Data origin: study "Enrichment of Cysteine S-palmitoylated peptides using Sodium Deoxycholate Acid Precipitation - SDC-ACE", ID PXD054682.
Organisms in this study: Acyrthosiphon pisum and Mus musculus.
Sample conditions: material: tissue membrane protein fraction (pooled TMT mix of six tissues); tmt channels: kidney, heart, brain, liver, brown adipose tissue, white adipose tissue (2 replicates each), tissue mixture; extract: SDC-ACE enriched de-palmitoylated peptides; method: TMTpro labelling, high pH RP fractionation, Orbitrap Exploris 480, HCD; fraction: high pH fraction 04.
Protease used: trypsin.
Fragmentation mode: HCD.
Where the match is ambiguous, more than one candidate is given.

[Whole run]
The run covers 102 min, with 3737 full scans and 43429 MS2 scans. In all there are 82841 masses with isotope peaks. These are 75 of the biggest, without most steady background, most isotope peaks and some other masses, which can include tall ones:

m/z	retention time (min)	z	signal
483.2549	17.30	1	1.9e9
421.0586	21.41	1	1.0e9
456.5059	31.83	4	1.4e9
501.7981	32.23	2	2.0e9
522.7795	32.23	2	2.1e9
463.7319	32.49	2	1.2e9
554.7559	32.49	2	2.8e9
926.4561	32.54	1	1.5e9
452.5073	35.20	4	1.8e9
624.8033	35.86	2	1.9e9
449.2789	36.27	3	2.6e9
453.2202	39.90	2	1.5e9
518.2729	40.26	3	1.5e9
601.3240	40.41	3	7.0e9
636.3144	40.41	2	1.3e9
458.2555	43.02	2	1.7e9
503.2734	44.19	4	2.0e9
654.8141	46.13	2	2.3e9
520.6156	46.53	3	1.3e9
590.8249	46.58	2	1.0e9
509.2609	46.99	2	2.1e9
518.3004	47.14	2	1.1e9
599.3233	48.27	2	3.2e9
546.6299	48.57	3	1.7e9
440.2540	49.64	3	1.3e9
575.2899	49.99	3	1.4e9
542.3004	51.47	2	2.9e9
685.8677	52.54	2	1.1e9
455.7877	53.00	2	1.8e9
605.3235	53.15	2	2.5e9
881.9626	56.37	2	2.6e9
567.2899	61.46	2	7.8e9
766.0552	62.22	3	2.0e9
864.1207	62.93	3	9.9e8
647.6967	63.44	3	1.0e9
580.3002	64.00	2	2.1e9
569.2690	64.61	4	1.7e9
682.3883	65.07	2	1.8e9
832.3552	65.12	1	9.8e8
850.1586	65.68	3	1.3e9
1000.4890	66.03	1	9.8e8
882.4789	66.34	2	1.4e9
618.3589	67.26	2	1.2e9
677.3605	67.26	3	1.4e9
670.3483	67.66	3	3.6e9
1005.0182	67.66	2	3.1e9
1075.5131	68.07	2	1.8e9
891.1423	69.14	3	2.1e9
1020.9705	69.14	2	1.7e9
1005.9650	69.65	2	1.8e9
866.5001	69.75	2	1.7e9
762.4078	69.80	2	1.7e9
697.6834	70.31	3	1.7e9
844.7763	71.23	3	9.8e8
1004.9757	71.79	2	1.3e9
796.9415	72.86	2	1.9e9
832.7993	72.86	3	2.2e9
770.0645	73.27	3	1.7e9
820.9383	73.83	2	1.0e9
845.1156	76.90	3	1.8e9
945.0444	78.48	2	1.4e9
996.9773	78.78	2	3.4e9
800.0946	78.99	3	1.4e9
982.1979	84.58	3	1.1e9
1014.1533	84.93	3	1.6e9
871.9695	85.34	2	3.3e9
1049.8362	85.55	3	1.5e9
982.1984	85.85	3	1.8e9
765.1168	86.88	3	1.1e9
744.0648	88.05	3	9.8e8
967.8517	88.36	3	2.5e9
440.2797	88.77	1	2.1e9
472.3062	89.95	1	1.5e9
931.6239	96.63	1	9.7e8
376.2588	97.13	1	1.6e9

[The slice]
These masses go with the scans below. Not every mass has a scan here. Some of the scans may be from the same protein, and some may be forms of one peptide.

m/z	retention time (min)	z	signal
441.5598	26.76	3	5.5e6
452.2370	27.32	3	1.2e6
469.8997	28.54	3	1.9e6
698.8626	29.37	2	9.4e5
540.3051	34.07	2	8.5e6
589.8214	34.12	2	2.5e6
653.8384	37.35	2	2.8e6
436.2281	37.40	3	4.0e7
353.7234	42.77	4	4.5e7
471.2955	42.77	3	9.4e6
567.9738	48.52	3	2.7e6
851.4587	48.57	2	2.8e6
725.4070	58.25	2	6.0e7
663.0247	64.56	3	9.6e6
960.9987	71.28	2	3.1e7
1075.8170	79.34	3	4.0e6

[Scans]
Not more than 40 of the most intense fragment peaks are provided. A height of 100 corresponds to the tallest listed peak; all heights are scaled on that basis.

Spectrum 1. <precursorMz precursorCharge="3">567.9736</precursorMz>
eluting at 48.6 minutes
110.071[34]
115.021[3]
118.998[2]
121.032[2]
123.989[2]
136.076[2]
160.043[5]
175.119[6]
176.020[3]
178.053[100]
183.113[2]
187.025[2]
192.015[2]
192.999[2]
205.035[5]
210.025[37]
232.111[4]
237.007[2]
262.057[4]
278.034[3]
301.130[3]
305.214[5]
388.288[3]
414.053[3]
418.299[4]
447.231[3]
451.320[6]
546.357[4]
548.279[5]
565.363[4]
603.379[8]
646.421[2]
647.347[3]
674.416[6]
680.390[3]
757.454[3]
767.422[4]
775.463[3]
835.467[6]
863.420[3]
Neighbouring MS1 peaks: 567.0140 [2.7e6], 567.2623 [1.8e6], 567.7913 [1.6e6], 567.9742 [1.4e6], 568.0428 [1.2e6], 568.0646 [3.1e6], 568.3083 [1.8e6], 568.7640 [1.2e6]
Interpretation: (tmtpro)-LQGATC(cam)SN(deam)NK(tmtpro), 85%; else (tmtpro)-LQGATC(cam)SNN(deam)K(tmtpro), 5%
Same sequence; the site is what is uncertain.
From: Cytoplasmic dynein 1 heavy chain 1 (Dync1h1, Q9JHU4)
Labelled peaks (top candidate): {"603.38": "b3", "674.42": "b4", "451.32": "y1", "305.21": "whole tag", "418.30": "b1", "546.36": "b2", "565.36": "y2", "767.42": "y4", "680.39": "y3", "775.46": "b5", "757.45": "b5-H2O", "646.42": "a4"}

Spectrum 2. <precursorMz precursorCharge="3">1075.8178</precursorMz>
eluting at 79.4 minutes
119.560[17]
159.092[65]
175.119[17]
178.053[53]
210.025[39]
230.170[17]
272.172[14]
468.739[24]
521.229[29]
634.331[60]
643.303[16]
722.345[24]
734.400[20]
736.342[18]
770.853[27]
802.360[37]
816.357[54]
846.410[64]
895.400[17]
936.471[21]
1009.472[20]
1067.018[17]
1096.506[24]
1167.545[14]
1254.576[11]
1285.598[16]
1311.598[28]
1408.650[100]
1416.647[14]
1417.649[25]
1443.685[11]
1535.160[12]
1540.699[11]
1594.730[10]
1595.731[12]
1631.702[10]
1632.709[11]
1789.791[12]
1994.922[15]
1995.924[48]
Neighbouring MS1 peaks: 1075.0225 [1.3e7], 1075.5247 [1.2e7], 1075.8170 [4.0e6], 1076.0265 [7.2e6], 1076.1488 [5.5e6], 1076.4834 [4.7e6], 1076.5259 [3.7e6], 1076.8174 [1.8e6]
Interpretation: (tmtpro)-TRDGSDYEGWC(cam)WPGSASYPDFTNPR, 99%
From: Neutral alpha-glucosidase AB (Ganab, Q8BHN3)
Labelled peaks: {"1408.65": "y13", "159.09": "immonium W", "846.41": "y7", "634.33": "y5", "816.36": "b11++", "1311.60": "y12", "1096.51": "y9", "468.74": "b6++", "936.47": "b6", "1009.47": "y8", "736.34": "b10++", "175.12": "y1", "1285.60": "b9", "643.30": "b9++", "1167.55": "y10", "272.17": "y2", "1595.73": "y14 isotope", "1632.71": "b11 isotope", "1254.58": "y11", "1594.73": "y14", "1631.70": "b11"}

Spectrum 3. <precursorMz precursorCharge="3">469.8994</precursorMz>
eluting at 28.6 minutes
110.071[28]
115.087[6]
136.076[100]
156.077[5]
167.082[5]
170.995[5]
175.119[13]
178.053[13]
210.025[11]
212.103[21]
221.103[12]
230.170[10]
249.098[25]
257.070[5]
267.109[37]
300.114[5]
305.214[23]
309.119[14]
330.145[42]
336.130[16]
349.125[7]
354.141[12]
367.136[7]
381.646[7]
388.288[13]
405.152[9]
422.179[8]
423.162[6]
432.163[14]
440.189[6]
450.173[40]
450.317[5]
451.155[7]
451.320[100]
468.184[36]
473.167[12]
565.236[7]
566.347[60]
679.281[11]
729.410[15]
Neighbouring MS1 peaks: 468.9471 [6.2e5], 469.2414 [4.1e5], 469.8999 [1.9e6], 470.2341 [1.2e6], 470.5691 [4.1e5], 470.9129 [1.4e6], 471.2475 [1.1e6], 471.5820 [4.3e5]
Interpretation: EHSNPNYDK(tmtpro), 99%
From: Cytoplasmic dynein 1 heavy chain 1 (Dync1h1, Q9JHU4)
Labelled peaks: {"451.32": "y1", "136.08": "immonium Y", "566.35": "y2", "450.17": "b4-H2O", "267.11": "b2", "468.18": "b4", "110.07": "immonium H", "249.10": "b2-H2O", "305.21": "whole tag", "212.10": "int NP", "336.13": "b3-H2O", "729.41": "y3", "354.14": "b3", "679.28": "b6", "451.16": "b4-NH3", "565.24": "b5", "440.19": "a4"}

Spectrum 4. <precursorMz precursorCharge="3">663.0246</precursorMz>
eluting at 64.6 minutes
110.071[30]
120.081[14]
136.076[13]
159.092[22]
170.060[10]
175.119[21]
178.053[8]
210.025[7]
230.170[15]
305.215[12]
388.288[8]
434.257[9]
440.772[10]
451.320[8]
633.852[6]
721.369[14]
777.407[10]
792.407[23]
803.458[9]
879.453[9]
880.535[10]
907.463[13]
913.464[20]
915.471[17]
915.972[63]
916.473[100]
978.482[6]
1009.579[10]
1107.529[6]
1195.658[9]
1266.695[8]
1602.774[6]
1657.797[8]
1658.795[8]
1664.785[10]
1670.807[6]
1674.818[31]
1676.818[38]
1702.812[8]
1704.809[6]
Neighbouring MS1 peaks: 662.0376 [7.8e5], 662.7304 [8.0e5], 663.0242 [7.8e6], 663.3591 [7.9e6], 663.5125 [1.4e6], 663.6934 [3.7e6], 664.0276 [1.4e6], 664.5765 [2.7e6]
Interpretation: (tmtpro)-EGTEAWEAAMK(tmtpro)R, 99%
From: Cytoplasmic dynein 1 heavy chain 1 (Dync1h1, Q9JHU4)
Labelled peaks: {"792.41": "b5", "159.09": "immonium W", "175.12": "y1", "721.37": "b4", "305.22": "whole tag", "880.54": "y5", "440.77": "y5++", "1009.58": "y6", "777.41": "y11++", "434.26": "b1", "1195.66": "y7", "1266.70": "y8", "633.85": "y8++", "1107.53": "b7", "978.48": "b6"}

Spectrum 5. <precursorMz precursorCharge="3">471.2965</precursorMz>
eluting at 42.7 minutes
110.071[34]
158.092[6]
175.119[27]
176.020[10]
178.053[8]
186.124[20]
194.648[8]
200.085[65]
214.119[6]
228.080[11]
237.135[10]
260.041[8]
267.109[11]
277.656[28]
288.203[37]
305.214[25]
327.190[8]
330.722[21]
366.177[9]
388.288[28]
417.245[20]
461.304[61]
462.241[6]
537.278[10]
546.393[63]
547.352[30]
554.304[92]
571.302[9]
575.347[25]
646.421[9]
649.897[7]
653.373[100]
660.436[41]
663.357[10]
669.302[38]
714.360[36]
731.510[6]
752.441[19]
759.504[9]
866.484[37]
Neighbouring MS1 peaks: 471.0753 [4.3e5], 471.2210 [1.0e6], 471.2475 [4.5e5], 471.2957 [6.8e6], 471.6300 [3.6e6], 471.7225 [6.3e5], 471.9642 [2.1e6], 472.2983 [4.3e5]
Interpretation: IK(tmtpro)NVVHELR, 99%
From: Cytoplasmic dynein 1 heavy chain 1 (Dync1h1, Q9JHU4)
Labelled peaks: {"653.37": "y5", "554.30": "y4", "546.39": "b2", "660.44": "b3", "866.48": "y7", "288.20": "y2", "110.07": "immonium H", "547.35": "int K(tmtpro)N", "277.66": "y4++", "175.12": "y1", "305.21": "whole tag", "330.72": "b3++", "417.25": "y3", "186.12": "int NV-CO", "752.44": "y6", "267.11": "int HE", "237.14": "int VH", "537.28": "y4-NH3", "646.42": "int K(tmtpro)NV", "759.50": "b4", "366.18": "int VHE", "327.19": "y5++", "649.90": "y8++", "214.12": "int NV", "158.09": "y1-NH3", "731.51": "a4"}

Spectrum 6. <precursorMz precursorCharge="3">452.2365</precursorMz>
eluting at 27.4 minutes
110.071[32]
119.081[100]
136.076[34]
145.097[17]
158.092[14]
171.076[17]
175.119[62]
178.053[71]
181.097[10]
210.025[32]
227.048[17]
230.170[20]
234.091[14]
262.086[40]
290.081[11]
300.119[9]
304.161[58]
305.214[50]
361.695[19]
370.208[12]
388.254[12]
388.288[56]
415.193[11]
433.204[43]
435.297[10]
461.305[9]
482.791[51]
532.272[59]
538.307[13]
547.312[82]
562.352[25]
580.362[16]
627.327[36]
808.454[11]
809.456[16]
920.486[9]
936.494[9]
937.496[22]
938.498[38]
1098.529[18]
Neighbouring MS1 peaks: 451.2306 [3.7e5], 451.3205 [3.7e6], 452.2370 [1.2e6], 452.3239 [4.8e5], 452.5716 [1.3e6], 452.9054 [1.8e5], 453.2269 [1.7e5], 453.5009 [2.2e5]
Interpretation: TC(cam)EK(tmtpro)VEER, 99%
From: Cytoplasmic dynein 1 heavy chain 1 (Dync1h1, Q9JHU4)
Labelled peaks: {"547.31": "y6++", "175.12": "y1", "532.27": "y4", "304.16": "y2", "482.79": "y5++", "305.21": "whole tag", "433.20": "y3", "262.09": "b2", "627.33": "y7++", "562.35": "int EK(tmtpro)", "158.09": "y1-NH3", "234.09": "a2", "538.31": "y6-H2O++", "415.19": "y3-H2O", "290.08": "int C(cam)E"}

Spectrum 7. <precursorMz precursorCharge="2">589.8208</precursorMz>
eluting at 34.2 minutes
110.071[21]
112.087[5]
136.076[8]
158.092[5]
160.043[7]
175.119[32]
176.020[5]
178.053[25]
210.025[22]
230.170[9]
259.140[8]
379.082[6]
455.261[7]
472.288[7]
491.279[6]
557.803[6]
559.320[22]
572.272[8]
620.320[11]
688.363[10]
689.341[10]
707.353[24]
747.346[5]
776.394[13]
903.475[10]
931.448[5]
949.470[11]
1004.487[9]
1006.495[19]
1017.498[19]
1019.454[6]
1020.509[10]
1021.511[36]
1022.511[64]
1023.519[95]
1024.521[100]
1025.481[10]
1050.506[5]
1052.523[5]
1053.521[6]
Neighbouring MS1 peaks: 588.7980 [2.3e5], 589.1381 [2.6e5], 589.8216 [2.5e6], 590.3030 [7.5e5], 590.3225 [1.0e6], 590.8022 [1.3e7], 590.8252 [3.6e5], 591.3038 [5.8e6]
Interpretation: (tmtpro)-GEESPVTR, 99%
From: Protein unc-45 homolog A (Unc45a, Q99KD5)
Labelled peaks: {"175.12": "y1", "707.35": "b4", "559.32": "y5", "620.32": "b3", "688.36": "y6", "689.34": "b4-H2O", "903.48": "b6", "259.14": "y2-NH3", "455.26": "y4-NH3", "472.29": "y4", "491.28": "b2", "112.09": "immonium R-NH3", "158.09": "y1-NH3"}

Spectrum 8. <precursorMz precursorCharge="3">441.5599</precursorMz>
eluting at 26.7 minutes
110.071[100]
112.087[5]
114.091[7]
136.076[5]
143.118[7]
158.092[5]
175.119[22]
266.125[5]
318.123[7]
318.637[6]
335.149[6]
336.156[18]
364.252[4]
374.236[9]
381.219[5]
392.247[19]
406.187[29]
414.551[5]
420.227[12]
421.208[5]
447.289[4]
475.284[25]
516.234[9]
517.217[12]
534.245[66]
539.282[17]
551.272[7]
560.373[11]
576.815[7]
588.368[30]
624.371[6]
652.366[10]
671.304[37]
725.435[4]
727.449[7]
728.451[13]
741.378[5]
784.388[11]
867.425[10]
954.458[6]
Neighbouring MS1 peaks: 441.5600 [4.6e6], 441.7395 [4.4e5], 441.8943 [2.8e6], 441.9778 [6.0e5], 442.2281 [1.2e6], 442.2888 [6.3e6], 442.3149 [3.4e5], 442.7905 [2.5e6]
Interpretation: (tmtpro)-SM(ox)LHQAC(cam)R, 99%
From: Cytoplasmic dynein 1 heavy chain 1 (Dync1h1, Q9JHU4)
Labelled peaks: {"110.07": "immonium H", "534.25": "y4", "671.30": "y5", "588.37": "b3-CH4SO", "406.19": "y3", "475.28": "b2-CH4SO", "175.12": "y1", "392.25": "b1", "336.16": "y5++", "539.28": "b2", "420.23": "precursor-CH4SO+++", "517.22": "y4-NH3", "784.39": "y6", "652.37": "b3", "867.43": "y7-CH4SO", "516.23": "y4-H2O", "318.12": "y2-NH3", "624.37": "a3", "335.15": "y2", "158.09": "y1-NH3", "112.09": "immonium R-NH3", "266.13": "int HQ", "364.25": "a1"}

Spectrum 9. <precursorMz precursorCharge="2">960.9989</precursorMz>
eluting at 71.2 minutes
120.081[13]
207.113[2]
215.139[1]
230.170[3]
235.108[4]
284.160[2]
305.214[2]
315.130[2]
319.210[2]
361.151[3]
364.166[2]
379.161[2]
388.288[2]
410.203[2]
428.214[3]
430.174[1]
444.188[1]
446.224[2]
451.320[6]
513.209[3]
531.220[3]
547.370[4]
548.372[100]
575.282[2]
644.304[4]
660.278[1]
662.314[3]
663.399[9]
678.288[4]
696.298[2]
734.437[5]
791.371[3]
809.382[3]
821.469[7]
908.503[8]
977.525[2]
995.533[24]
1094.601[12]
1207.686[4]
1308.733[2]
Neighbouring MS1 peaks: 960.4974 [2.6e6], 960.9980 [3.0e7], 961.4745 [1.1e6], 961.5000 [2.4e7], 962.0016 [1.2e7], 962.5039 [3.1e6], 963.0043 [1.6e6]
Interpretation: FSFSGSTLVSSSADPK(tmtpro), 99%
From: Neutral alpha-glucosidase AB (Ganab, Q8BHN3)
Labelled peaks: {"548.37": "y2", "995.53": "y7", "120.08": "immonium F", "1094.60": "y8", "663.40": "y3", "908.50": "y6", "821.47": "y5", "451.32": "y1", "734.44": "y4", "235.11": "b2", "1207.69": "y9", "809.38": "b8-H2O", "207.11": "a2", "305.21": "whole tag", "364.17": "b3-H2O", "696.30": "b7-H2O", "977.53": "y7-H2O", "1308.73": "y10", "379.16": "int SFSG", "215.14": "int TL"}

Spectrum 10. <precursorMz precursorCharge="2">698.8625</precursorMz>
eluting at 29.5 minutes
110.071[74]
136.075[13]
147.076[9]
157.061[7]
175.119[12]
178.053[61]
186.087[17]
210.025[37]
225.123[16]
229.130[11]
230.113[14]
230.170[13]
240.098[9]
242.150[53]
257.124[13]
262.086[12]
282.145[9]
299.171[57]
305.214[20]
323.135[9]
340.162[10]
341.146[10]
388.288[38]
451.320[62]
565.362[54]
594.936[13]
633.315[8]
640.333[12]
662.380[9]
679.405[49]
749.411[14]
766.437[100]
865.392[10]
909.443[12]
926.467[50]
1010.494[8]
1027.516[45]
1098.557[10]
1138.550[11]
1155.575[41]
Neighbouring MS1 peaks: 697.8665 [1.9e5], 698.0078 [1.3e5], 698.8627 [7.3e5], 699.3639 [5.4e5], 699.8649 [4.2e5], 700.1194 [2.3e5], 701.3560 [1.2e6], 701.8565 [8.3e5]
Interpretation: LQGATC(cam)SNNK(tmtpro), 99%
From: Cytoplasmic dynein 1 heavy chain 1 (Dync1h1, Q9JHU4)
Labelled peaks: {"766.44": "y4", "451.32": "y1", "299.17": "b3", "565.36": "y2", "242.15": "b2", "926.47": "y5", "679.41": "y3", "1027.52": "y6", "1155.58": "y8", "305.21": "whole tag", "186.09": "int QG", "225.12": "b2-NH3", "230.11": "int GAT", "749.41": "y4-NH3", "257.12": "int QGA", "262.09": "int TC(cam)", "909.44": "y5-NH3", "1138.55": "y8-NH3", "1098.56": "y7", "282.15": "b3-NH3", "662.38": "y3-NH3", "633.32": "y9-H2O++", "1010.49": "y6-NH3"}

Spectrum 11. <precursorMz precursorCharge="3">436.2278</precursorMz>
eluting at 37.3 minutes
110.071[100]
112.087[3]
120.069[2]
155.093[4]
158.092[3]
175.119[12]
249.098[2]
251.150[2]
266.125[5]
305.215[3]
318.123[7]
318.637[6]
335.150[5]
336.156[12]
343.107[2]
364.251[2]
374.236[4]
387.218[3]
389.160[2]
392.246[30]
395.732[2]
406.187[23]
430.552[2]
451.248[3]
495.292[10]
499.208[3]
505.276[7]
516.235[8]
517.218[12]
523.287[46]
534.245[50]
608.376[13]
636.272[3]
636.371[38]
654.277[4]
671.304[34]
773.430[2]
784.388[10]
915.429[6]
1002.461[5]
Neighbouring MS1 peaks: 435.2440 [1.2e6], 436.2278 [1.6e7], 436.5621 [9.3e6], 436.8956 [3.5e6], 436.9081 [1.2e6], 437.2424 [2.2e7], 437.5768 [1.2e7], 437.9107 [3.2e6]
Relative to scan 8, this peptide measures about 16.00 Da lighter. The peaks in common include scan 8's b1, y1, y2, y3, y4, y5, y5++ and y6. Moved by the same mass: scan 8's b2 to 523.29, b3 to 636.37.
Interpretation: (tmtpro)-SMLHQAC(cam)R, 99%
From: Cytoplasmic dynein 1 heavy chain 1 (Dync1h1, Q9JHU4)
Labelled peaks: {"110.07": "immonium H", "534.25": "y4", "523.29": "b2", "636.37": "b3", "671.30": "y5", "392.25": "b1", "406.19": "y3", "608.38": "a3", "336.16": "y5++", "175.12": "y1", "517.22": "y4-NH3", "495.29": "a2", "784.39": "y6", "516.24": "y4-H2O", "318.12": "y2-NH3", "505.28": "b2-H2O", "915.43": "y7", "266.13": "int HQ", "335.15": "y2", "654.28": "y5-NH3", "158.09": "y1-NH3", "387.22": "b4++", "451.25": "b5++", "112.09": "immonium R-NH3", "305.22": "whole tag", "389.16": "y3-NH3", "773.43": "b4", "251.15": "int LH", "430.55": "precursor-NH3+++", "364.25": "a1"}

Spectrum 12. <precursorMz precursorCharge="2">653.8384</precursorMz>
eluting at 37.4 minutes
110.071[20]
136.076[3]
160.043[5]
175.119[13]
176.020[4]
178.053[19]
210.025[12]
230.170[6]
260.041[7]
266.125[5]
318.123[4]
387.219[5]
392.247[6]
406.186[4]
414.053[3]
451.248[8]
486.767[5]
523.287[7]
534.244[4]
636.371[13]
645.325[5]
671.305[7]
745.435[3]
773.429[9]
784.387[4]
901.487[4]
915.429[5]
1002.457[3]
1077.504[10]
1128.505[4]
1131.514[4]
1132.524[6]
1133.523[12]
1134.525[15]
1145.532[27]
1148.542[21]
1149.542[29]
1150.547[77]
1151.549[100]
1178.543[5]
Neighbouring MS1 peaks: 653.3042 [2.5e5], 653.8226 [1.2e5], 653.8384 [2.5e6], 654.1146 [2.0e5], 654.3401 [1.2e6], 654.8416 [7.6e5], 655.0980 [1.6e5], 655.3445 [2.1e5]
Same neutral mass as scan 11, in a different charge state and at about the same time. The peaks in common include scan 11's b4++, b5++, y1, y3, y4, y5, y6 and y7.
Interpretation: (tmtpro)-SMLHQAC(cam)R, 99%
From: Cytoplasmic dynein 1 heavy chain 1 (Dync1h1, Q9JHU4)
Labelled peaks: {"110.07": "immonium H", "636.37": "b3", "175.12": "y1", "773.43": "b4", "451.25": "b5++", "523.29": "b2", "671.31": "y5", "392.25": "b1", "915.43": "y7", "387.22": "b4++", "645.33": "precursor-NH3++", "486.77": "b6++", "534.24": "y4", "901.49": "b5", "784.39": "y6", "318.12": "y2-NH3", "406.19": "y3", "745.44": "a4"}

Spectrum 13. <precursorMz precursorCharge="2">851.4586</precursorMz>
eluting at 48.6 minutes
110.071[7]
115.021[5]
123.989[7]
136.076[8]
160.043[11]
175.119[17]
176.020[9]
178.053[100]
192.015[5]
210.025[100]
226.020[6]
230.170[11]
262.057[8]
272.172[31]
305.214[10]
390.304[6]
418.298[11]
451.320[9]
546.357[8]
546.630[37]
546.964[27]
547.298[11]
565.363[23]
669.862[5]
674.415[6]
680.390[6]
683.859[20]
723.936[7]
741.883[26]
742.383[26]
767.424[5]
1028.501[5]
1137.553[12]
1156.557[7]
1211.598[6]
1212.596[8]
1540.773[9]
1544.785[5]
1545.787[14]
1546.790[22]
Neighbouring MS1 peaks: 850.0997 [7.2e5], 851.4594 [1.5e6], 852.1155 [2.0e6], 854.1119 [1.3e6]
The same neutral mass as scan 1, in a different charge state and at about the same time. Shared peaks include that scan's b1, b2, b4, y1, y2, y3 and y4.
Interpretation: (tmtpro)-LQGATC(cam)SN(deam)NK(tmtpro), 99%
From: Cytoplasmic dynein 1 heavy chain 1 (Dync1h1, Q9JHU4)
Labelled peaks: {"565.36": "y2", "1137.55": "b8", "418.30": "b1", "305.21": "whole tag", "451.32": "y1", "546.36": "b2", "1156.56": "y8", "390.30": "a1", "680.39": "y3", "674.42": "b4", "767.42": "y4", "1028.50": "y6"}

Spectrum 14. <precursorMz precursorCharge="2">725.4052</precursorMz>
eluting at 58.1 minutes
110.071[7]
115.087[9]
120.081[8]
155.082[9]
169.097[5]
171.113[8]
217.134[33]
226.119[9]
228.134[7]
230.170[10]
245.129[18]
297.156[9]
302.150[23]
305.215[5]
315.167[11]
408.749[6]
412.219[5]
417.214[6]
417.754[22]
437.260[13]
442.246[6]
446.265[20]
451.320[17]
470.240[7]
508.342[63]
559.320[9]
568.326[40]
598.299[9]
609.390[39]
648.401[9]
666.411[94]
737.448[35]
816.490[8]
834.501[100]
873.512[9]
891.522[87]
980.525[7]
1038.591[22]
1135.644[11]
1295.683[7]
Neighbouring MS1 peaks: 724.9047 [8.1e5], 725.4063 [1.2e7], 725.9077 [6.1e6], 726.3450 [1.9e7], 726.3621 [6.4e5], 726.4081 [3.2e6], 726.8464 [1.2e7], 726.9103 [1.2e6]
Interpretation: LGGSPFGPAGTGK(tmtpro), 99%
From: Cytoplasmic dynein 1 heavy chain 1 (Dync1h1, Q9JHU4)
Labelled peaks: {"834.50": "y6", "666.41": "y4", "891.52": "y7", "508.34": "y2", "568.33": "y9++", "609.39": "y3", "737.45": "y5", "217.13": "int PF-CO", "302.15": "int PFG", "1038.59": "y8", "417.75": "y6++", "446.27": "y7++", "245.13": "int PF", "451.32": "y1", "437.26": "y7-H2O++", "315.17": "b4", "1135.64": "y9", "598.30": "b7-H2O", "648.40": "y4-H2O", "559.32": "y9-H2O++", "297.16": "b4-H2O", "155.08": "int GP", "873.51": "y7-H2O", "226.12": "int GPA", "816.49": "y6-H2O", "120.08": "immonium F", "171.11": "b2", "470.24": "int PFGPA", "228.13": "b3", "408.75": "y6-H2O++", "305.22": "whole tag", "169.10": "int PA", "412.22": "b5"}

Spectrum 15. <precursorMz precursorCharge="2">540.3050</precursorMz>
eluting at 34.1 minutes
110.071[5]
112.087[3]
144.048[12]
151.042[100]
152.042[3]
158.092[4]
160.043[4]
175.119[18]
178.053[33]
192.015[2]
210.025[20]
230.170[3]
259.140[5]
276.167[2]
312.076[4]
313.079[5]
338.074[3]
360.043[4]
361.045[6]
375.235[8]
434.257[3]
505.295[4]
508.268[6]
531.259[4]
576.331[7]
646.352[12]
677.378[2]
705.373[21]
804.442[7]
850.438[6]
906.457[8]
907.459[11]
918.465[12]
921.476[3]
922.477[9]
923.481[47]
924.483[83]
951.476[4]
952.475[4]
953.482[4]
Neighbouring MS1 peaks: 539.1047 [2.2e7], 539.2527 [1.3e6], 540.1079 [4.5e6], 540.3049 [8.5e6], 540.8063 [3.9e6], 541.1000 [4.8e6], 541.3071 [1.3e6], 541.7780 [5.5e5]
Interpretation: (tmtpro)-EAAEVTR, 99%
From: Cytoplasmic dynein 1 heavy chain 1 (Dync1h1, Q9JHU4)
Labelled peaks: {"705.37": "b4", "175.12": "y1", "646.35": "y6", "375.24": "y3", "576.33": "b3", "804.44": "b5", "259.14": "y2-NH3", "158.09": "y1-NH3", "505.30": "b2", "434.26": "b1", "112.09": "immonium R-NH3", "677.38": "a4", "276.17": "y2"}

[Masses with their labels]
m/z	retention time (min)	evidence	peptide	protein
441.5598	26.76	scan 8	(tmtpro)-SM(ox)LHQAC(cam)R	Dync1h1
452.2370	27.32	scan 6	TC(cam)EK(tmtpro)VEER	Dync1h1
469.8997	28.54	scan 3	EHSNPNYDK(tmtpro)	Dync1h1
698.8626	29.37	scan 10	LQGATC(cam)SNNK(tmtpro)	Dync1h1
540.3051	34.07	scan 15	(tmtpro)-EAAEVTR	Dync1h1
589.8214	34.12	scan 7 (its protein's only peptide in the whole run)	(tmtpro)-GEESPVTR	Unc45a (rests on one peptide)
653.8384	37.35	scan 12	(tmtpro)-SMLHQAC(cam)R	Dync1h1
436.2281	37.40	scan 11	(tmtpro)-SMLHQAC(cam)R	Dync1h1
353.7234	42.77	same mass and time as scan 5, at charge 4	IK(tmtpro)NVVHELR	Dync1h1
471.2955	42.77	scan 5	IK(tmtpro)NVVHELR	Dync1h1
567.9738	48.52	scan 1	(tmtpro)-LQGATC(cam)SN(deam)NK(tmtpro) (site uncertain)	Dync1h1
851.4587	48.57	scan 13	(tmtpro)-LQGATC(cam)SN(deam)NK(tmtpro)	Dync1h1
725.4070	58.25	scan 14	LGGSPFGPAGTGK(tmtpro)	Dync1h1
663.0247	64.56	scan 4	(tmtpro)-EGTEAWEAAMK(tmtpro)R	Dync1h1
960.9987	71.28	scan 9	FSFSGSTLVSSSADPK(tmtpro)	Ganab
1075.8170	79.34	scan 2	(tmtpro)-TRDGSDYEGWC(cam)WPGSASYPDFTNPR	Ganab

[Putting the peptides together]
- Scans 1, 3, 4, 5, 6, 8, 10, 11, 12, 13, 14 and 15: 8 peptides of Cytoplasmic dynein 1 heavy chain 1 (Dync1h1, Q9JHU4). These scans cover residues 539-550, 789-796, 953-961, 1898-1910, 1982-1990, 2458-2465, 3774-3780 and 4563-4572 of its 4644 residues.
- Scans 2 and 9: 2 peptides of Neutral alpha-glucosidase AB (Ganab, Q8BHN3). These scans cover residues 492-516 and 865-880 of its 944 residues.